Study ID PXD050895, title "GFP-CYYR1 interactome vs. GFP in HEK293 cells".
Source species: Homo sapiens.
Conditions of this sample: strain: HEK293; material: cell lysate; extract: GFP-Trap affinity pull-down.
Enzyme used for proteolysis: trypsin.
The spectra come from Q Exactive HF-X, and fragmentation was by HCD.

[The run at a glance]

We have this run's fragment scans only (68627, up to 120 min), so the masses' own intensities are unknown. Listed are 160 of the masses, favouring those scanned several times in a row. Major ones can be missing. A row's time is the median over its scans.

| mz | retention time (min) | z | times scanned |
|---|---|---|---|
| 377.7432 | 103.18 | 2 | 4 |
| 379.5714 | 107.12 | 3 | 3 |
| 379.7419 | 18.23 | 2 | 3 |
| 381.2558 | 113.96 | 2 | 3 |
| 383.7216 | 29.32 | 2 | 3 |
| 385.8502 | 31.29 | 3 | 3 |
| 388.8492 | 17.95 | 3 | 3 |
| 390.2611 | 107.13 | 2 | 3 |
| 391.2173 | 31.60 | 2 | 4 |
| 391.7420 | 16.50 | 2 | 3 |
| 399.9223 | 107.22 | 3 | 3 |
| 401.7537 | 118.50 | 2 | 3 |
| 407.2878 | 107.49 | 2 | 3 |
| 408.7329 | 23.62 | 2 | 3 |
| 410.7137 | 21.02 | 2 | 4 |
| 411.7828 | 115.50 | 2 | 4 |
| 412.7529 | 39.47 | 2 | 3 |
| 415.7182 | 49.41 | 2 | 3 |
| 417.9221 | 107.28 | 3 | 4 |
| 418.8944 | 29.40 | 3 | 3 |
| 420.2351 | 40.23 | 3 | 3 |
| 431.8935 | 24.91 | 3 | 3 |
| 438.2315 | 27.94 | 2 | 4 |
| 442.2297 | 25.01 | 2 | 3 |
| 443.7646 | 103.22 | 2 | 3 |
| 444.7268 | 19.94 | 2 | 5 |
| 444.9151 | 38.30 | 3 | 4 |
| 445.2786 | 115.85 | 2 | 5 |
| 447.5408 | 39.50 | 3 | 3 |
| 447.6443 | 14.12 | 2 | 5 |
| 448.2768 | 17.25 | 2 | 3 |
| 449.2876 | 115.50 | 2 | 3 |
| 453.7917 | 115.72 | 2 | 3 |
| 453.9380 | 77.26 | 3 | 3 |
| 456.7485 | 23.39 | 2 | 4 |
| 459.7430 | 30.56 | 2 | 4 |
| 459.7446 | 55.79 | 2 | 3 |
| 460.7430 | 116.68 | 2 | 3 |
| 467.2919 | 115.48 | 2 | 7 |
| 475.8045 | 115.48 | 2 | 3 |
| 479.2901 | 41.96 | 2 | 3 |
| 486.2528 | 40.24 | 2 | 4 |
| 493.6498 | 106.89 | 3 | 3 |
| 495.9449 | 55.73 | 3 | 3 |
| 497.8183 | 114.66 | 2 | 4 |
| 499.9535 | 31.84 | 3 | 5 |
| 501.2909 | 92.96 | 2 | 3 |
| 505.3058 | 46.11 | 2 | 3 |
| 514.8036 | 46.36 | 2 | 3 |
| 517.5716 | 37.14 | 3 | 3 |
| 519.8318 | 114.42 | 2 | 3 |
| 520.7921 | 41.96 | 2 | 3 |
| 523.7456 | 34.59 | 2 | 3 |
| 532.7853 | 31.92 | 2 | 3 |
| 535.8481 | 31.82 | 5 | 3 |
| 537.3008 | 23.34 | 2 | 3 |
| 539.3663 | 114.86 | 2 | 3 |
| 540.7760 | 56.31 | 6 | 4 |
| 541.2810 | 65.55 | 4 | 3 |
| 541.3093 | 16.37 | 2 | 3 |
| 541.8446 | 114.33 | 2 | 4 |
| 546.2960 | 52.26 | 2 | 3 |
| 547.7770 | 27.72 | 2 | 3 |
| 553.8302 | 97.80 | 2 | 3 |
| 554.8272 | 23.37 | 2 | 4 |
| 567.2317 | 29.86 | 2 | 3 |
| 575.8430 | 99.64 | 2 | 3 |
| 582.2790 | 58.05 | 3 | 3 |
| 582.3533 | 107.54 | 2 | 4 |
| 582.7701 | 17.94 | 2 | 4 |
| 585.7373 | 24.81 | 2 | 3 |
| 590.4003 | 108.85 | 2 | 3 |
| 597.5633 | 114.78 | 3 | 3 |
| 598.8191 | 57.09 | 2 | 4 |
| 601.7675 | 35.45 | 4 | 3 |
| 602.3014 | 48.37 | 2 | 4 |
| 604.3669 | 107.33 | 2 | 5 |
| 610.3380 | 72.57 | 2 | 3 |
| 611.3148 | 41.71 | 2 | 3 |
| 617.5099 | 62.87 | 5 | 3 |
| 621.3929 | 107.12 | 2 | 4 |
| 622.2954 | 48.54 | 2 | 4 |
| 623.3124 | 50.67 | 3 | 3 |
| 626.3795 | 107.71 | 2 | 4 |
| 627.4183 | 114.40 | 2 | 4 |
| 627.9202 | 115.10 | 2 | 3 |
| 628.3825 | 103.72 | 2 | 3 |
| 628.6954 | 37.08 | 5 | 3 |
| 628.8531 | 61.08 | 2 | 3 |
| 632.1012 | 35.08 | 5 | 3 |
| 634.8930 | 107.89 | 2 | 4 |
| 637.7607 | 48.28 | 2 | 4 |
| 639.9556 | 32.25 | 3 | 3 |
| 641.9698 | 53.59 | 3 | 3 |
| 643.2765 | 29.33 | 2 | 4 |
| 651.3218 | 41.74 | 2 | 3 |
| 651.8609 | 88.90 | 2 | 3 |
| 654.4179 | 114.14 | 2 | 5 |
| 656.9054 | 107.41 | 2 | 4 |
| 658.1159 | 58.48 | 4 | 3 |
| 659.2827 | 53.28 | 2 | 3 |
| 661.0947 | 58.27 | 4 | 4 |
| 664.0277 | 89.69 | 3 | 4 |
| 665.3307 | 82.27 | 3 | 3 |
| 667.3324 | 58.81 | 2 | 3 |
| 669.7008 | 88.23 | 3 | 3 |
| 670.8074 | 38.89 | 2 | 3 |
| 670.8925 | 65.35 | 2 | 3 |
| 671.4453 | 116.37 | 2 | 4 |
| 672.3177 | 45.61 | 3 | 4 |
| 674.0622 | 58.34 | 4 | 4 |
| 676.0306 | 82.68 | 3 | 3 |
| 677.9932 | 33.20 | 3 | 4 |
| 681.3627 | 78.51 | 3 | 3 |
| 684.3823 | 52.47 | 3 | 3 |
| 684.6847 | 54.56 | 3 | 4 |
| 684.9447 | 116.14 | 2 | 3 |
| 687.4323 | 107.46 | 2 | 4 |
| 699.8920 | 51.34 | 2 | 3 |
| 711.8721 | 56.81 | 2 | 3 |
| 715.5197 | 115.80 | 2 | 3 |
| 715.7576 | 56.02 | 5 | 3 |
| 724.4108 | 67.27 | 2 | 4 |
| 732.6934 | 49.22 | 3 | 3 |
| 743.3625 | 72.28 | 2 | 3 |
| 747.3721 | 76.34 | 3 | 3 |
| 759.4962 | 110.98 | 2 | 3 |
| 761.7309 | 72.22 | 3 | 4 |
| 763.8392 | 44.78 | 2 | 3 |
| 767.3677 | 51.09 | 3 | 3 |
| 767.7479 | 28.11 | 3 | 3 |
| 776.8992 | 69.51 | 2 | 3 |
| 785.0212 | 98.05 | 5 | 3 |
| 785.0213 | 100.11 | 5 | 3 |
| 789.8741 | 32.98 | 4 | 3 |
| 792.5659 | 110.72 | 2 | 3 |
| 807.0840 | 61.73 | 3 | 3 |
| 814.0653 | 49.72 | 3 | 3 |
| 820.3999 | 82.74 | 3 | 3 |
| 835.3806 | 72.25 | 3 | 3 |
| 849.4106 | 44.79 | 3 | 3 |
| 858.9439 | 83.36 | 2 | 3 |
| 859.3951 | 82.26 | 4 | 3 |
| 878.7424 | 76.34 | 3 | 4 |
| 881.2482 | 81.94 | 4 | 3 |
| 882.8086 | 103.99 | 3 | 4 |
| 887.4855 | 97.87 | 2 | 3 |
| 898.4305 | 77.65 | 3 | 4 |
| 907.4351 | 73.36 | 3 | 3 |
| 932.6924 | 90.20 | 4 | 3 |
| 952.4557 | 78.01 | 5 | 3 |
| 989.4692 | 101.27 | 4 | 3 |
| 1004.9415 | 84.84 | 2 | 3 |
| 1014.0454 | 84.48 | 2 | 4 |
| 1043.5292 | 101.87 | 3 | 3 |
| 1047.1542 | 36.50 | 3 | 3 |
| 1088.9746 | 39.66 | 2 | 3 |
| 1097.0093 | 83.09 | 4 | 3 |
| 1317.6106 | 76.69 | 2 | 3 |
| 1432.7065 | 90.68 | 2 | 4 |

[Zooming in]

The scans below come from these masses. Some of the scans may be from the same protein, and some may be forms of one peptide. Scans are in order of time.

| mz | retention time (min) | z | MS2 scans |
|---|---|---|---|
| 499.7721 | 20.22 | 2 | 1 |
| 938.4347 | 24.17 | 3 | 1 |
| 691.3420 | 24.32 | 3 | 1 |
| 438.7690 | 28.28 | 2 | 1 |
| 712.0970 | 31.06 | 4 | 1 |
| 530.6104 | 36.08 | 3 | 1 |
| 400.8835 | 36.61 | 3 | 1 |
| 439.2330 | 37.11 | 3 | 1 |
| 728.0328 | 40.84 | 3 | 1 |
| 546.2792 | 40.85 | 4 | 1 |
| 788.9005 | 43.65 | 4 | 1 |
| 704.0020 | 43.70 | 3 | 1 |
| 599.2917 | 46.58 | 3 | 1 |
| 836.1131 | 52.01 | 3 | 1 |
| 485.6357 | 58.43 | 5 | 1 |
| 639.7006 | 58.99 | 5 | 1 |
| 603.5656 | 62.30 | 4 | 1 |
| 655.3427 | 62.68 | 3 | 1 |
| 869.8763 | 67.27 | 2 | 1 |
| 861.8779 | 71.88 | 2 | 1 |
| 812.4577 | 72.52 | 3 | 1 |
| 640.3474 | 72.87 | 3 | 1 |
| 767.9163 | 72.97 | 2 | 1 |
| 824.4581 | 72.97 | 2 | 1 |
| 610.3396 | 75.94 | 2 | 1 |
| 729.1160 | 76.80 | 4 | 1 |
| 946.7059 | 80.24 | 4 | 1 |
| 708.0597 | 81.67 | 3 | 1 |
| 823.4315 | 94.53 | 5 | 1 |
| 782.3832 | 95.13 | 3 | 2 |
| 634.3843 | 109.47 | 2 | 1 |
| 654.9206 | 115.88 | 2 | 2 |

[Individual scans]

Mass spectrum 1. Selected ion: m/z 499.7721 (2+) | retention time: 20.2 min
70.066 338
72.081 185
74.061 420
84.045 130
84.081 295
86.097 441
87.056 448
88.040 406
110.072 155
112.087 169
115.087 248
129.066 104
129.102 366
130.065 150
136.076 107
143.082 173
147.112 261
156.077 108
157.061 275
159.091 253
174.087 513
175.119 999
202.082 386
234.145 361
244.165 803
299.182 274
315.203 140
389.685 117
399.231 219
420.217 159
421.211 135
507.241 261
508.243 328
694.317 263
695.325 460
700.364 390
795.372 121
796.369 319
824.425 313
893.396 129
Candidate sequences:
#1 AARPEIADR - probable
Fragment matches:
70.066: immonium P
84.045: immonium E-H2O
86.097: immonium L/I
88.040: immonium D
112.087: immonium R-NH3
115.087: a2
143.082: b2
175.119: y1
299.182: b3
420.217: y7-NH3^2
700.364: y6
824.425: b8

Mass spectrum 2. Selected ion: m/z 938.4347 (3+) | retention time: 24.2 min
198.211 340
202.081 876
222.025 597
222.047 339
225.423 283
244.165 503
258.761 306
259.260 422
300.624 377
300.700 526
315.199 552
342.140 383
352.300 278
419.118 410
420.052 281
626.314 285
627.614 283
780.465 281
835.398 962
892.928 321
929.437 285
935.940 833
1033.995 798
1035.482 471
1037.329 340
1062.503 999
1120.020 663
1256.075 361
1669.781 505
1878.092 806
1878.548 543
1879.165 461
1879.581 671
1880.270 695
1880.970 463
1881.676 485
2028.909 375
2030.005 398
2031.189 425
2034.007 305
Candidate sequences:
#1 NSTGSQDGPVSNPSSSNSSQDSLHKAPK - probable
Fragment matches:
202.081: b2
244.165: y2
315.199: y3
342.140: b4-H2O
780.465: y7
835.398: y16^2
935.940: y18^2
1033.995: y20^2
1062.503: y21^2
1120.020: y22^2
1256.075: y25^2
1669.781: y16

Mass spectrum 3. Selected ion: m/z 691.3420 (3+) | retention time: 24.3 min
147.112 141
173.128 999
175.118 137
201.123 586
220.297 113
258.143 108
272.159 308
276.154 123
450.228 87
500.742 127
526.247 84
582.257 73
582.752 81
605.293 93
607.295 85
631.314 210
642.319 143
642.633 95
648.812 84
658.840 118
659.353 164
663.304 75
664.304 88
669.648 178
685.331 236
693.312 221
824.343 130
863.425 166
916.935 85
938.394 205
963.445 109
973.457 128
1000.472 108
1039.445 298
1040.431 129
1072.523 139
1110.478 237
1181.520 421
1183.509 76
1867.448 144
Candidate sequences:
#1 RTSSAQVEGGVHSLHSYEK - secure
Fragment matches:
147.112: y1
258.143: y2-H2O
276.154: y2
500.742: y8^2
526.247: y4
605.293: b12^2
607.295: y11^2
631.314: b6
648.812: b13^2
663.304: y5
685.331: p-H2O^3
863.425: y7
963.445: b18^2
973.457: b10
1000.472: y8
1072.523: b11
Looks chimeric with: TVAATNMNETSSR/2 at m/z 691.32, with y1 175.118, b2 201.123, b3 272.159, y4 450.228, y6 693.312, y8 938.394, y10 1110.478

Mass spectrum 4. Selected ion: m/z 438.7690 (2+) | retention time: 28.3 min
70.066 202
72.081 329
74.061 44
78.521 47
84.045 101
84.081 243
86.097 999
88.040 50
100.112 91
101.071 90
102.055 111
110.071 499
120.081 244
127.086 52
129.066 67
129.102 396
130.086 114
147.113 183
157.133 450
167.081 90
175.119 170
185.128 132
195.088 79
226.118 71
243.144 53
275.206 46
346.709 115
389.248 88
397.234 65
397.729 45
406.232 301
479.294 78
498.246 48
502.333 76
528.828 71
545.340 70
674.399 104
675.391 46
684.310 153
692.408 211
Candidate sequences:
#1 ALFIREK - favoured
Fragment matches:
84.045: immonium E-H2O
84.081: immonium K-NH3
86.097: immonium L/I
102.055: immonium E
120.081: immonium F
129.102: y1-H2O
130.086: y1-NH3
147.113: y1
157.133: a2
185.128: b2
346.709: y5^2
545.340: y4
674.399: y5-H2O
692.408: y5

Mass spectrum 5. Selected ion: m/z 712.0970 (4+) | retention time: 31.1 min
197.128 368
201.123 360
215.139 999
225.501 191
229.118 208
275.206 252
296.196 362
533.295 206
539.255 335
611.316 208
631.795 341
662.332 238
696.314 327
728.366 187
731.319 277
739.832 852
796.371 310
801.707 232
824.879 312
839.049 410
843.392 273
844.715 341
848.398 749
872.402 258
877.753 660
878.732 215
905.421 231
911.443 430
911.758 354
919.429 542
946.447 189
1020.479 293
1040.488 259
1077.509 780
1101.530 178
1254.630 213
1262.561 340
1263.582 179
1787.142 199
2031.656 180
Candidate sequences:
#1 LTVENSPKQEAGISEGQGTAGEEEEKK - secure
Fragment matches:
197.128: b2-H2O
201.123: internal TV
215.139: b2
229.118: internal VE
275.206: y2
296.196: b3-H2O
533.295: y4
539.255: y10^2
611.316: internal PKQEAG
631.795: y12^2
662.332: y5
696.314: y13^2
731.319: y14-NH3^2
739.832: y14^2
796.371: y15^2
801.707: y23^3
824.879: y16^2
844.715: y24^3
848.398: y7
877.753: y25^3
911.443: y26^3
919.429: y8
1020.479: y9
1077.509: y10
1101.530: y21^2
1254.630: b12
1262.561: y12

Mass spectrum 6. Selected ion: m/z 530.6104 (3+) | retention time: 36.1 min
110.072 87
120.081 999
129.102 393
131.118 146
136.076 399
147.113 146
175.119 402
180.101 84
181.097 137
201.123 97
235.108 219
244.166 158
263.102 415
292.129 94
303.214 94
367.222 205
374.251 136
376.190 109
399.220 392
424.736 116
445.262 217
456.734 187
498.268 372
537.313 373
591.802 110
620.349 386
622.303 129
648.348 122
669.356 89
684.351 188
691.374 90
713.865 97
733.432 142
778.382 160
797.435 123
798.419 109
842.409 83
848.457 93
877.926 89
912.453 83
Candidate sequences:
#1 KLNSPEETAFQTPK - probable
Fragment matches:
120.081: immonium F
129.102: y1-H2O
147.113: y1
244.166: y2
620.349: y5
669.356: b6
691.374: y6

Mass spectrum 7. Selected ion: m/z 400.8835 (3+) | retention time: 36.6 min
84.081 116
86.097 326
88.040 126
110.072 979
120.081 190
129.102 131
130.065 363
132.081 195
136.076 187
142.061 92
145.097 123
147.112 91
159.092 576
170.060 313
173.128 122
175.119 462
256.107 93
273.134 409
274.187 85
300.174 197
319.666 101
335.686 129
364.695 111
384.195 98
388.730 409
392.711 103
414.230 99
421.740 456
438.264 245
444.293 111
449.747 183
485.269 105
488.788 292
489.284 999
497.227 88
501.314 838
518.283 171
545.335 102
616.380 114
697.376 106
Candidate sequences:
#1 WTAPEALREK - probable
Fragment matches:
84.081: immonium K-NH3
86.097: immonium L/I
129.102: y1-H2O
147.112: y1
159.092: immonium W
300.174: y5-NH3^2
364.695: y6-NH3^2
421.740: y7^2
545.335: y4
616.380: y5

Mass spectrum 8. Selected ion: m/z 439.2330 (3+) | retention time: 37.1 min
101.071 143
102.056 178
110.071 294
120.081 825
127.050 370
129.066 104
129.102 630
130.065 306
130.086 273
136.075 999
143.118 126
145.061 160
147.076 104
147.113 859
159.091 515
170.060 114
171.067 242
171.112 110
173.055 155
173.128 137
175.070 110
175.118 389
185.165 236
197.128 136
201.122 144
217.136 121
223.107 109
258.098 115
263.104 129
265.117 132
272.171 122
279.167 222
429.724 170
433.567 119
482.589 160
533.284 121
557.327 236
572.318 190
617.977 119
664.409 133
Candidate sequences:
#1 GDTDRLTPEALK - probable
Fragment matches:
102.056: immonium E
129.102: y1-H2O
130.086: y1-NH3
145.061: a2
147.113: y1
173.055: b2
279.167: y5^2
557.327: y5
572.318: y10^2

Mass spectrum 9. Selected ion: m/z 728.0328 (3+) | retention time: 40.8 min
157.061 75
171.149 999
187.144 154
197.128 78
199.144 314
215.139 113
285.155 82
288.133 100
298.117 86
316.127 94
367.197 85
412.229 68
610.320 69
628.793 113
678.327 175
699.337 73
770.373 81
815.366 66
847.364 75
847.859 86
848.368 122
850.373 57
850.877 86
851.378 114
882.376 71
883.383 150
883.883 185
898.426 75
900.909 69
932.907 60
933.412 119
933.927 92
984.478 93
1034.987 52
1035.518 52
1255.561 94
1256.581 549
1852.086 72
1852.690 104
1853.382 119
Candidate sequences:
#1 ITTTFGEHLNAVQASAEHQK - probable
Fragment matches:
187.144: a2
197.128: b2-H2O
215.139: b2
412.229: y3
699.337: y6
770.373: y7
898.426: y8
984.478: y18^2
1034.987: y19^2

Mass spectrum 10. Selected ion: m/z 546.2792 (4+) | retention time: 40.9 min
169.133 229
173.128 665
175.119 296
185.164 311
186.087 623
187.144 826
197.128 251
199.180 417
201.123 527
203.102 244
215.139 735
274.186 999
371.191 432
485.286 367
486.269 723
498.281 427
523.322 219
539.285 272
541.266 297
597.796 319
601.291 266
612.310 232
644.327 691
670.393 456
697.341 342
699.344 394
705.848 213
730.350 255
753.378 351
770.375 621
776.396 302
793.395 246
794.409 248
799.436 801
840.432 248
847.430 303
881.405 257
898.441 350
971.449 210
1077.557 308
The same neutral mass as scan 9, at another charge and at about the same time. The peaks in common include scan 9's b2, y6, y7 and y8.
Candidate sequences:
#1 ITTTFGEHLNAVQASAEHQK - probable
Fragment matches:
187.144: a2
197.128: b2-H2O
215.139: b2
541.266: y4
612.310: y5
699.344: y6
770.375: y7
881.405: y8-NH3
898.441: y8

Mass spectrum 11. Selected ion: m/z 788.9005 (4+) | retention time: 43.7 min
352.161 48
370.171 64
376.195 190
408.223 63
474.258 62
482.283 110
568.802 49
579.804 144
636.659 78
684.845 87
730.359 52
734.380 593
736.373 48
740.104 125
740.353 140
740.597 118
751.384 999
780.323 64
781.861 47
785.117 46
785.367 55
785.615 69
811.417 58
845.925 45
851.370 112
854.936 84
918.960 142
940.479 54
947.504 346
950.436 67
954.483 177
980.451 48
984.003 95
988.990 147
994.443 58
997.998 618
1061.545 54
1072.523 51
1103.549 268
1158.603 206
Candidate sequences:
#1 AARPEIADRATSEVPGSQASPNPVPGDGLHR - probable
Fragment matches:
370.171: internal PGSQ
376.195: y7^2
408.223: internal PNPV
474.258: y9^2
482.283: y4
579.804: y11^2
636.659: b19^3
684.845: b13^2
734.380: b14^2
751.384: y7
811.417: b16^2
845.925: b17-H2O^2
854.936: b17^2
918.960: b18^2
947.504: y9
954.483: b19^2
988.990: b20-H2O^2
997.998: b20^2
1061.545: y10
1103.549: b22^2
1158.603: y11

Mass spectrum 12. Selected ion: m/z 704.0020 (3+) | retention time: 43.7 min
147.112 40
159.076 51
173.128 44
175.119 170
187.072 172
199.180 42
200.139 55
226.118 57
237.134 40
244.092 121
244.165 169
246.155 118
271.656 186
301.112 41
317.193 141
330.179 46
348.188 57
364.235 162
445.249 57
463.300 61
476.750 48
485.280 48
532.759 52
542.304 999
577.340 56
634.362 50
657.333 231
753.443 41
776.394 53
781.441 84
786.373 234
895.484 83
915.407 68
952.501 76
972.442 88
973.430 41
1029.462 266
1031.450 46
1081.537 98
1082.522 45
Candidate sequences:
#1 ILHVNGFNGEGGEEDPQAAR - secure
Fragment matches:
159.076: internal GE-CO
175.119: y1
187.072: internal GE
199.180: a2
226.118: internal PQ
237.134: internal HV
244.092: internal GEG
246.155: y2
271.656: y5^2
301.112: internal NGE
317.193: y3
364.235: b3
445.249: y4
463.300: b4
476.750: b9^2
532.759: b10-NH3^2
542.304: y5
577.340: b5
634.362: b6
657.333: y6
753.443: a7
781.441: b7
786.373: y7
895.484: b8
915.407: y8
952.501: b9
972.442: y9
1029.462: y10
1081.537: b10

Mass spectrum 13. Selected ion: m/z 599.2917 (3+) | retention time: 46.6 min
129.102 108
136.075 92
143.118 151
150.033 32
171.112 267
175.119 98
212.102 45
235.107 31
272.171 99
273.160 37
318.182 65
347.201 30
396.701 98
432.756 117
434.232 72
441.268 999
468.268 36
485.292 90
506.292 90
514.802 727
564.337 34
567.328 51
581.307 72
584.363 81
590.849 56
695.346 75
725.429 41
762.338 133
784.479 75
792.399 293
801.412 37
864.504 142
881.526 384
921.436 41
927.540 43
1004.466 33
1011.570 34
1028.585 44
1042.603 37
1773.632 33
Candidate sequences:
#1 FDAKGNEIEPNFSATR - secure
Fragment matches:
175.119: y1
235.107: a2
347.201: y3
396.701: y7^2
434.232: y4
581.307: y5
695.346: y6
762.338: b7
792.399: y7
921.436: y8
1004.466: b9

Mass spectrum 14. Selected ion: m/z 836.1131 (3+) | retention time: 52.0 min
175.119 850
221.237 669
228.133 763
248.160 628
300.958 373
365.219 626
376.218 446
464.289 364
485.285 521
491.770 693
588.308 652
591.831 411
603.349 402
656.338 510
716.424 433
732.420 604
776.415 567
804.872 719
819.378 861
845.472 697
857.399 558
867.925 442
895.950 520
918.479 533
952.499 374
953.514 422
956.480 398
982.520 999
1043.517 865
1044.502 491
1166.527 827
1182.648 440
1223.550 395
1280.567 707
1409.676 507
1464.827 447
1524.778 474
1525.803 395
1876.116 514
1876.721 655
Candidate sequences:
#1 SVRPTDSNVSPAISIHEIGAVGATK - probable
Fragment matches:
228.133: internal GAV
248.160: y2
376.218: y4
491.770: y10^2
591.831: y12^2
603.349: y7
656.338: b6
716.424: y8
732.420: y15^2
845.472: y9
857.399: b8
895.950: b17^2
952.499: b18^2
956.480: b9
982.520: y10
1043.517: b10
1182.648: y12
1524.778: b15

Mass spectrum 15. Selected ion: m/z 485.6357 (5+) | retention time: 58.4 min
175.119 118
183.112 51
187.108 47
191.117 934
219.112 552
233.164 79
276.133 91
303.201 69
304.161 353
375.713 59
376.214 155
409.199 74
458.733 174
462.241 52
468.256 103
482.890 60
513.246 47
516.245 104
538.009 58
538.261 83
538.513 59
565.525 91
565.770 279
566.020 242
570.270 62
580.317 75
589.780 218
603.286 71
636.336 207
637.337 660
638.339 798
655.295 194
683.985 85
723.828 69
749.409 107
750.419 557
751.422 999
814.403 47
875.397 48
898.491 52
Candidate sequences:
#1 FQVDKVNFHMFDVGGQRDER - secure
Fragment matches:
175.119: y1
276.133: b2
304.161: y2
409.199: y7^2
458.733: y8^2
482.890: y12^3
516.245: y9^2
589.780: y10^2
655.295: y11^2
683.985: y17^3
723.828: y12^2
814.403: b7-NH3

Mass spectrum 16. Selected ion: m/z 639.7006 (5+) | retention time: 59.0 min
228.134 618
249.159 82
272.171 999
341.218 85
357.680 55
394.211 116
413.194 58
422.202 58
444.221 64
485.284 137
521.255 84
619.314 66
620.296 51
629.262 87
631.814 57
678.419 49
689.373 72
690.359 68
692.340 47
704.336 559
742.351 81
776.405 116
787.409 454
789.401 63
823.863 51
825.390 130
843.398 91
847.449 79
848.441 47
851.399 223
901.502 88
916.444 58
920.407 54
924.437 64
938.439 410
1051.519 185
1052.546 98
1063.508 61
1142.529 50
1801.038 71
Candidate sequences:
#1 AYHEQLTVAEITNACFEPANQM[Oxidation]VKCDPR - uncertain
Fragment matches:
272.171: y2
413.194: b7-H2O^2
422.202: b7^2
619.314: b11-H2O^2
629.262: b5
742.351: b6
825.390: b7-H2O
843.398: b7
1142.529: b10
Looks chimeric with: LNISFPATGCQK/2 at m/z 639.83, with b2 228.134, b3 341.218, y7 704.336, y8 851.399, y9 938.439, y10 1051.519

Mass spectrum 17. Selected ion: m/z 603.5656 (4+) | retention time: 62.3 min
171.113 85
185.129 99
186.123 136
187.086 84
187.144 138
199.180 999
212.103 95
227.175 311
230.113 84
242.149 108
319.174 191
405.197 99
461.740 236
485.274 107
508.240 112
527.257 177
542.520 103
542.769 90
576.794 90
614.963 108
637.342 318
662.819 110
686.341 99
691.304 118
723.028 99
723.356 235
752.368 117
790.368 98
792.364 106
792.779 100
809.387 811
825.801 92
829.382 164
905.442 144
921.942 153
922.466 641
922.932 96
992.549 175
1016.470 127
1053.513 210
Candidate sequences:
#1 LLQTIGKGEFGDVMLGDYRGNK - secure
Fragment matches:
171.113: internal IG
186.123: internal GK
199.180: a2
212.103: internal QT-H2O
227.175: b2
230.113: internal QT
242.149: internal LQ
319.174: y5^2
405.197: y7^2
461.740: y8^2
527.257: y9^2
576.794: y10^2
614.963: y17^3
637.342: y5
662.819: y12^2
686.341: y19^3
752.368: y6
792.364: y7-NH3
809.387: y7
829.382: y15^2
905.442: y8-NH3
921.942: y17^2
922.466: y8
1053.513: y9

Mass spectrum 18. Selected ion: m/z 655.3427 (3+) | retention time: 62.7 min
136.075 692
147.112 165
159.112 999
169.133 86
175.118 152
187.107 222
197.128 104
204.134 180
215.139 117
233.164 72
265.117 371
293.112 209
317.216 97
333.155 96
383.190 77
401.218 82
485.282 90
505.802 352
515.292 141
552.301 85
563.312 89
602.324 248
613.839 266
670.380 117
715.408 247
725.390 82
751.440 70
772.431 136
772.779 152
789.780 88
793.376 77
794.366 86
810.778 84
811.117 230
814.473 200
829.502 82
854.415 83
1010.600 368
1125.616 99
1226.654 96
Candidate sequences:
#1 YEQGFITDPVVLSPKDR - secure
Fragment matches:
136.075: immonium Y
169.133: internal PV-CO
175.118: y1
197.128: internal PV
215.139: internal IT
265.117: a2
293.112: b2
333.155: internal QGF
401.218: y3-NH3
505.802: y9^2
515.292: y4
563.312: y10^2
602.324: y5
613.839: y11^2
670.380: y12^2
715.408: y6
772.431: y14^2
814.473: y7
1010.600: y9
1125.616: y10

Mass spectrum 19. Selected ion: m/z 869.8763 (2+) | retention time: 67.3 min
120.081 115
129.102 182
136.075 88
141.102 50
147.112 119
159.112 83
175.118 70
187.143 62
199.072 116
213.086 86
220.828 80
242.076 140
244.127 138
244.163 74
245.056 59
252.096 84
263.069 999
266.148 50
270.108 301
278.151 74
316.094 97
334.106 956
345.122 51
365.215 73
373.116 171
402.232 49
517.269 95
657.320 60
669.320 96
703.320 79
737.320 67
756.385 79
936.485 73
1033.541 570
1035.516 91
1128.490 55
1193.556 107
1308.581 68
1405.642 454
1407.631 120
Candidate sequences:
#1 M[Oxidation]DAPDGCPPAVYEVMK - secure
Fragment matches:
129.102: y1-H2O
136.075: immonium Y
147.112: y1
199.072: b2-CH4SO
213.086: internal PD
245.056: b2-H2O
263.069: b2
266.148: internal PPA
270.108: b3-CH4SO
278.151: y2
316.094: b3-H2O
334.106: b3
365.215: internal PPAV
373.116: internal PDGC
517.269: y9^2
657.320: internal PPAVYE
669.320: y5
703.320: y13^2
936.485: y8
1033.541: y9
1193.556: y11
1308.581: y12
1405.642: y13

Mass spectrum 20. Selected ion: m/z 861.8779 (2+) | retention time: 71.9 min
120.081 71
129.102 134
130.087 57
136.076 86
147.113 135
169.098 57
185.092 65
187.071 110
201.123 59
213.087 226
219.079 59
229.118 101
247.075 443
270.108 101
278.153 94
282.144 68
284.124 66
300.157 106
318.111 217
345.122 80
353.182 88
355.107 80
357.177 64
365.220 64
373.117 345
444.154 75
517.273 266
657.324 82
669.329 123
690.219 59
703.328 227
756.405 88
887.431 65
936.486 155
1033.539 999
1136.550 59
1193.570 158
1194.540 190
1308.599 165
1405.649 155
Compared with scan 19, this peptide measures about 16.00 Da lighter. Shared peaks include that scan's y5, y8, y9, y9^2, y11, y12, y13 and y13^2. Shifted by that mass: scan 19's b2 to 247.075, b3 to 318.111.
Candidate sequences:
#1 MDAPDGCPPAVYEVMK - secure
Fragment matches:
129.102: y1-H2O
130.087: y1-NH3
136.076: immonium Y
147.113: y1
169.098: internal AP
185.092: internal PD-CO
187.071: internal DA
201.123: internal EV-CO
213.087: internal PD
219.079: a2
229.118: internal EV
247.075: b2
270.108: internal PDG
278.153: y2
284.124: internal DAP
318.111: b3
365.220: internal PPAV
373.117: internal PDGC
517.273: y9^2
657.324: internal PPAVYE
669.329: y5
690.219: b7
703.328: y13^2
936.486: y8
1033.539: y9
1136.550: y10
1193.570: y11
1308.599: y12
1405.649: y13

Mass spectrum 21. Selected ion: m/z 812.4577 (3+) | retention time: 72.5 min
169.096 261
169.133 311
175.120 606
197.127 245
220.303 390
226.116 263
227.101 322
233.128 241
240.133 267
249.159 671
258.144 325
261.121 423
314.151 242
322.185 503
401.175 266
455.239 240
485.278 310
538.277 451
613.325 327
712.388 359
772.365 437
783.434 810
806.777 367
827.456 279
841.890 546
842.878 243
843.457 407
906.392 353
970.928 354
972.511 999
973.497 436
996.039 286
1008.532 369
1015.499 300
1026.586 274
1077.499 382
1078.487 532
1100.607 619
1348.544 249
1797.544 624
Candidate sequences:
#1 REDLVVAPAGITLKEANEILQR - probable
Fragment matches:
175.120: y1
226.116: internal PAG
240.133: internal APA
401.175: b3
613.325: b5
712.388: b6
783.434: b7
806.777: p-NH3^3
843.457: y7
972.511: y8
1008.532: b10
1100.607: y9

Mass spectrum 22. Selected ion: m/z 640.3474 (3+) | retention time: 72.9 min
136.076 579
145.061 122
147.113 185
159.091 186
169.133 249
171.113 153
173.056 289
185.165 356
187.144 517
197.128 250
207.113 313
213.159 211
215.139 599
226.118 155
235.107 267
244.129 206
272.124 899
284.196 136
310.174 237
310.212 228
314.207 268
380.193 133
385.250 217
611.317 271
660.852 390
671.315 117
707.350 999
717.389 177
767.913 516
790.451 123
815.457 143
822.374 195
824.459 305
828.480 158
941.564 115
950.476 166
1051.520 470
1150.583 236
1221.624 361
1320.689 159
Candidate sequences:
#1 GDVLTIVAVTKDPNWYK - secure
Fragment matches:
136.076: immonium Y
145.061: a2
147.113: y1
159.091: immonium W
171.113: internal VA
173.056: b2
185.165: internal VL-CO
187.144: internal LT-CO
197.128: internal LT-H2O
213.159: internal VL
215.139: internal LT
244.129: a3
272.124: b3
284.196: internal IVA
310.174: y2
314.207: internal VLT
611.317: y10^2
660.852: y11^2
707.350: y5
717.389: y12^2
767.913: y13^2
815.457: y14-H2O^2
822.374: y6
824.459: y14^2
950.476: y7
1051.520: y8
1150.583: y9
1221.624: y10
1320.689: y11

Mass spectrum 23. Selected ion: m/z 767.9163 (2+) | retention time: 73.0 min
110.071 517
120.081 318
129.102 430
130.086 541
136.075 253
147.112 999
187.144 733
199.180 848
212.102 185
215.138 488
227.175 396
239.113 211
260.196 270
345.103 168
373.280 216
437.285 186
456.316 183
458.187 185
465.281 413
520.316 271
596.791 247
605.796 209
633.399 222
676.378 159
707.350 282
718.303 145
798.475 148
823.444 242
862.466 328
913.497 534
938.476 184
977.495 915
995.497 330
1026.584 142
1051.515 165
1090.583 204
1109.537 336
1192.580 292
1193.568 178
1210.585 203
Relative to scan 22, the neutral mass is about 384.20 Da lighter. Shared peaks include that scan's y1, y5 and y8.
Candidate sequences:
#1 TIVAVTKDPNWYK - uncertain
Fragment matches:
129.102: y1-H2O
130.086: y1-NH3
136.075: immonium Y
147.112: y1
187.144: a2
215.138: b2
707.350: y5
1051.515: y8

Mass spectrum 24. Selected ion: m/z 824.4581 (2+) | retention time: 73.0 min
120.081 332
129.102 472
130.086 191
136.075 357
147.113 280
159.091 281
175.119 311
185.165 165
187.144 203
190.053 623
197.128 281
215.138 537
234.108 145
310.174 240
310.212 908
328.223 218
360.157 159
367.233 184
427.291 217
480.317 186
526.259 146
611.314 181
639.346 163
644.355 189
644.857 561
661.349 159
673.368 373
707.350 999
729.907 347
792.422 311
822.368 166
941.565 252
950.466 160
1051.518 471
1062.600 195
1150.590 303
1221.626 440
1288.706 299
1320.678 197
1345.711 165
Against scan 22, the neutral mass is about 271.12 Da lighter. Recurring here: that scan's y5, y6, y7, y8, y9, y10, y10^2 and y11.
Candidate sequences:
#1 LTIVAVTKDPNWYK - secure
Fragment matches:
129.102: y1-H2O
130.086: y1-NH3
136.075: immonium Y
147.113: y1
159.091: immonium W
187.144: a2
197.128: b2-H2O
215.138: b2
310.174: y2
310.212: b3-H2O
328.223: b3
427.291: b4
480.317: b5-H2O
526.259: y8^2
611.314: y10^2
661.349: b12-NH3^2
707.350: y5
822.368: y6
941.565: b9
950.466: y7
1051.518: y8
1150.590: y9
1221.626: y10
1320.678: y11

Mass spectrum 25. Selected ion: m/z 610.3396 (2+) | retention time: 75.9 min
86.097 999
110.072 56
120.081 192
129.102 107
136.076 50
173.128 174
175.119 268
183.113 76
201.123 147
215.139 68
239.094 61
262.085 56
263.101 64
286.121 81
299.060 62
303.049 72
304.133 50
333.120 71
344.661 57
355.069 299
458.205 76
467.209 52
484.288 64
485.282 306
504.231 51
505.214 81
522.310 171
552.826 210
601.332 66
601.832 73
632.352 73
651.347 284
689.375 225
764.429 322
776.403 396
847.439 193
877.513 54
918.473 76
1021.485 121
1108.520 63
Candidate sequences: unassigned

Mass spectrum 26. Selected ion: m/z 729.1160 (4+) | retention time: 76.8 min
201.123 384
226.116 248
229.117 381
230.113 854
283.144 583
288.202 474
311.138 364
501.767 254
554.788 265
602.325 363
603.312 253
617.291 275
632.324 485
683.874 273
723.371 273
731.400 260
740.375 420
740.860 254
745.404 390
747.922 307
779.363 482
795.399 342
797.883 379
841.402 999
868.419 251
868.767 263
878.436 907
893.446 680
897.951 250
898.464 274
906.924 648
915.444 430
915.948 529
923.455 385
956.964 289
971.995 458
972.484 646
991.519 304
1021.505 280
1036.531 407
Candidate sequences:
#1 YFAHIIKEVMSDLEESKYQNAELR - secure
Fragment matches:
283.144: a2
288.202: y2
311.138: b2
501.767: b8^2
554.788: y9^2
602.325: y5
632.324: b5
740.375: y12^2
745.404: b6
797.883: y13^2
841.402: y14^2
893.446: y7
906.924: y15^2

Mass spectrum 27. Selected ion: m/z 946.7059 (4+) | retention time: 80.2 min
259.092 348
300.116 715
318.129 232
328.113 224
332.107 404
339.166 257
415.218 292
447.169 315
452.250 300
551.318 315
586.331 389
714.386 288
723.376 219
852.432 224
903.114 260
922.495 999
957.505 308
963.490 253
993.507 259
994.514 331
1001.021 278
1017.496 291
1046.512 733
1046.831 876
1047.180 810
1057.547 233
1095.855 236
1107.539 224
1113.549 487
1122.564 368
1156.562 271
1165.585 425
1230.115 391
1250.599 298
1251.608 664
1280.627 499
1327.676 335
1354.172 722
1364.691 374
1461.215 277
Candidate sequences:
#1 STEESLSEDVFTESELSPIREELVSSDELRQDK - probable
Fragment matches:
259.092: internal EE
300.116: b3-H2O
318.129: b3
332.107: internal SED
447.169: b4
852.432: y14^2
903.114: y23^3
957.505: y16^2
1001.021: y17^2
1017.496: y26^3
1046.512: y27^3
1057.547: y18^2
1113.549: y19-NH3^2
1165.585: y20^2
1230.115: y21^2
1280.627: y22^2
1354.172: b24^2
1461.215: y25^2

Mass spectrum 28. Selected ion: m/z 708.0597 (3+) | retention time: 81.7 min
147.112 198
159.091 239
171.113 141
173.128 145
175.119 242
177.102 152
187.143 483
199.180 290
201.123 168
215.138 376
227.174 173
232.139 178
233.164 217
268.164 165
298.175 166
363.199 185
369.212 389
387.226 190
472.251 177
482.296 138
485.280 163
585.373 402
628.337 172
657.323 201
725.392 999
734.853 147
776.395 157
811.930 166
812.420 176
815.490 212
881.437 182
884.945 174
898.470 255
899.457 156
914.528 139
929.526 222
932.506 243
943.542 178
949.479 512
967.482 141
Candidate sequences:
#1 TLTALPGLFLQNQPGGGPAAAK - probable
Fragment matches:
147.112: y1
171.113: internal GL
187.143: a2
201.123: y2-NH3
215.138: b2
268.164: internal LPG
298.175: b3-H2O
363.199: y9^2
369.212: b4-H2O
387.226: b4
482.296: b5-H2O
628.337: y8
725.392: y9
811.930: y17^2
914.528: b9
967.482: y11

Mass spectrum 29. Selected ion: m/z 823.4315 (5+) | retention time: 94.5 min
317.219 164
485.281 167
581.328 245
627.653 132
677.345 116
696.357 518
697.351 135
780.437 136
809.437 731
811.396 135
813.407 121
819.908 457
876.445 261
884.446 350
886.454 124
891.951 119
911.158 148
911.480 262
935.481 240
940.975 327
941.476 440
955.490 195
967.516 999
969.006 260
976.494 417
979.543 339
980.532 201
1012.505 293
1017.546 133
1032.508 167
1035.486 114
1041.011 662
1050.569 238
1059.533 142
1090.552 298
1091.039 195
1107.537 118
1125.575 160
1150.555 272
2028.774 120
Candidate sequences:
#1 LYAVHQEGNKNVGLDIEAEVPAVKDMLEAGILDTYLGK - probable
Fragment matches:
317.219: y3
581.328: y5
627.653: b17^3
677.345: b12^2
696.357: y6
697.351: b13-NH3^2
809.437: y7
811.396: b15-NH3^2
819.908: b15^2
876.445: b16^2
940.975: b17^2
941.476: b17^2 isotope
967.516: y18^2
976.494: b18^2
979.543: y9
1032.508: b19-NH3^2
1041.011: b19^2
1050.569: y10
1090.552: b20^2

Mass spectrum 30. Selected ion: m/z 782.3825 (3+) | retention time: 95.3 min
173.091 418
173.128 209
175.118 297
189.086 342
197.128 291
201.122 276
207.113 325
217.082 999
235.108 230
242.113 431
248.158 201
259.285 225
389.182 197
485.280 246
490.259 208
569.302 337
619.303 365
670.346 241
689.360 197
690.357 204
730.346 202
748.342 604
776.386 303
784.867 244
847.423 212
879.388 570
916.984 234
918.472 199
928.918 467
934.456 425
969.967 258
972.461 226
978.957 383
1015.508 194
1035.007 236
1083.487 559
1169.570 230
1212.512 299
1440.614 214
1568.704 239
Candidate sequences:
#1 ATSFATVVKDIEGFMEENQTK - secure
Fragment matches:
173.091: b2
173.128: internal TV-CO
189.086: internal TS
201.122: internal TV
207.113: internal SF-CO
235.108: internal SF
242.113: b3-H2O
248.158: y2
389.182: b4-H2O
490.259: y4
619.303: y5
730.346: y6-H2O
748.342: y6
776.386: p-H2O^3
784.867: y13^2
879.388: y7
934.456: y16^2
969.967: y17^2
1035.007: y18-NH3^2
1083.487: y9
1212.512: y10
1440.614: y12
1568.704: y13

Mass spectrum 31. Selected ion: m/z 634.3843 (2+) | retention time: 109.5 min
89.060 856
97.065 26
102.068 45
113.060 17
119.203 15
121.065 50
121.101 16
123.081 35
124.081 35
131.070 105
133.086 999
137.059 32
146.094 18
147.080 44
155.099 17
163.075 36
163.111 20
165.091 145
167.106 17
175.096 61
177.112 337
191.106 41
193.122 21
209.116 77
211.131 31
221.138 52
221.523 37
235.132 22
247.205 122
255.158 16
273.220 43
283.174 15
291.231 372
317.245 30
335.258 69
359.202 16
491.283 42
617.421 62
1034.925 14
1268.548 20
Candidate sequences: unassigned

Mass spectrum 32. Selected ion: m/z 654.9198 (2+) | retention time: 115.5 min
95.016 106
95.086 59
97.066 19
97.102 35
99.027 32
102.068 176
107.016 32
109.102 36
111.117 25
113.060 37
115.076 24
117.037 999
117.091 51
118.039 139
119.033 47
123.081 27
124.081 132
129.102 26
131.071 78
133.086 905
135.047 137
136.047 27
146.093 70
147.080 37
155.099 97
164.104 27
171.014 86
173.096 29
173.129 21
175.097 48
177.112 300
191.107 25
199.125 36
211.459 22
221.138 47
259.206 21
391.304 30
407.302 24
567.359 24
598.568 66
Candidate sequences: no reliable match

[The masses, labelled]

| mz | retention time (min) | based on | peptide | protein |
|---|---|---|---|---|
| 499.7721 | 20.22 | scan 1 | AARPEIADR | TOE1 |
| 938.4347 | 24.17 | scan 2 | NSTGSQDGPVSNPSSSNSSQDSLHKAPK | PPFIA1 |
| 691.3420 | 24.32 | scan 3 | RTSSAQVEGGVHSLHSYEK | IMPDH2 |
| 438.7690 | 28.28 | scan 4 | ALFIREK (uncertain) | AMPD2 (or a close relative), if the peptide is right |
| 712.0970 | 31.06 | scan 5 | LTVENSPKQEAGISEGQGTAGEEEEKK | DENR |
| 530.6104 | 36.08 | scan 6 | KLNSPEETAFQTPK | NDC1 |
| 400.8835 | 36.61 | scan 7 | WTAPEALREK | CSK |
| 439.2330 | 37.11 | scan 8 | GDTDRLTPEALK | ARPIN |
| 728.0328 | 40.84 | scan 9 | ITTTFGEHLNAVQASAEHQK | NDC1 |
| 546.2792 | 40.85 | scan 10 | ITTTFGEHLNAVQASAEHQK | NDC1 |
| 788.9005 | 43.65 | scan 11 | AARPEIADRATSEVPGSQASPNPVPGDGLHR | TOE1 |
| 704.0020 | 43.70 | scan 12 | ILHVNGFNGEGGEEDPQAAR | GNAS |
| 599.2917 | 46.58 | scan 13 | FDAKGNEIEPNFSATR | ARPIN |
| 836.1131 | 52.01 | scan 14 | SVRPTDSNVSPAISIHEIGAVGATK | PHKA1 |
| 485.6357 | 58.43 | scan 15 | FQVDKVNFHMFDVGGQRDER | GNAS (or a close relative) |
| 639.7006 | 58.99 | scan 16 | AYHEQLTVAEITNACFEPANQM[Oxidation]VKCDPR (uncertain) | TUBA1C, if the peptide is right |
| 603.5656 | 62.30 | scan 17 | LLQTIGKGEFGDVMLGDYRGNK | CSK |
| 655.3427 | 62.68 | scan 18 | YEQGFITDPVVLSPKDR | IMPDH2 |
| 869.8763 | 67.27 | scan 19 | M[Oxidation]DAPDGCPPAVYEVMK | CSK |
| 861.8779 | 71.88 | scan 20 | MDAPDGCPPAVYEVMK | CSK |
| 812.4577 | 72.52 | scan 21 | REDLVVAPAGITLKEANEILQR | IMPDH2 |
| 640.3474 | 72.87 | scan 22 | GDVLTIVAVTKDPNWYK | CSK |
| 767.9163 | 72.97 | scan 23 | TIVAVTKDPNWYK (uncertain) | CSK, if the peptide is right |
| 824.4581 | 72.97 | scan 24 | LTIVAVTKDPNWYK | CSK |
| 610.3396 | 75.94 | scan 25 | unknown | - |
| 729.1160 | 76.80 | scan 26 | YFAHIIKEVMSDLEESKYQNAELR | AMPD2 |
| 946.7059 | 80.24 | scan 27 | STEESLSEDVFTESELSPIREELVSSDELRQDK | OXR1 (or a close relative) |
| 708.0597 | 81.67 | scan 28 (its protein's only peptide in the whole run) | TLTALPGLFLQNQPGGGPAAAK | AP4E1 (rests on one peptide) |
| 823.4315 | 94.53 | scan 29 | LYAVHQEGNKNVGLDIEAEVPAVKDMLEAGILDTYLGK | CCT8 |
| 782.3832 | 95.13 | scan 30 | ATSFATVVKDIEGFMEENQTK | MACF1 |
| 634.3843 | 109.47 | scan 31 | unknown | - |
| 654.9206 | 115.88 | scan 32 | unknown | - |

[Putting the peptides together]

- Scans 1 and 11: 2 peptides of Target of EGR1 protein 1 (TOE1, Q96GM8). These scans cover residues 409-439 of its 510 residues.
- Scans 3, 18 and 21: 3 peptides of Inosine-5'-monophosphate dehydrogenase 2 (IMPDH2, P12268). These scans cover residues 110-126, 182-203 and 493-511 of its 514 residues.
- Scans 6, 9 and 10: 2 peptides of Nucleoporin NDC1 (NDC1, Q9BTX1). These scans cover residues 403-416 and 645-664 of its 674 residues.
- Scans 7, 17, 19, 20, 22 and 24: 5 peptides of Tyrosine-protein kinase CSK (CSK, P41240). These scans cover residues 33-49, 197-218, 352-361 and 405-420 of its 450 residues. Scan 23 may belong here too.
- Scans 8 and 13: 2 peptides of Arpin (ARPIN, Q7Z6K5). These scans cover residues 74-89 and 106-117 of its 226 residues.
- Scans 12 and 15: 2 peptides of Guanine nucleotide-binding protein G(s) subunit alpha isoforms short (GNAS, P63092). These scans cover residues 62-81 and 212-231 of its 394 residues. 1 of the peptides could also come from a close relative.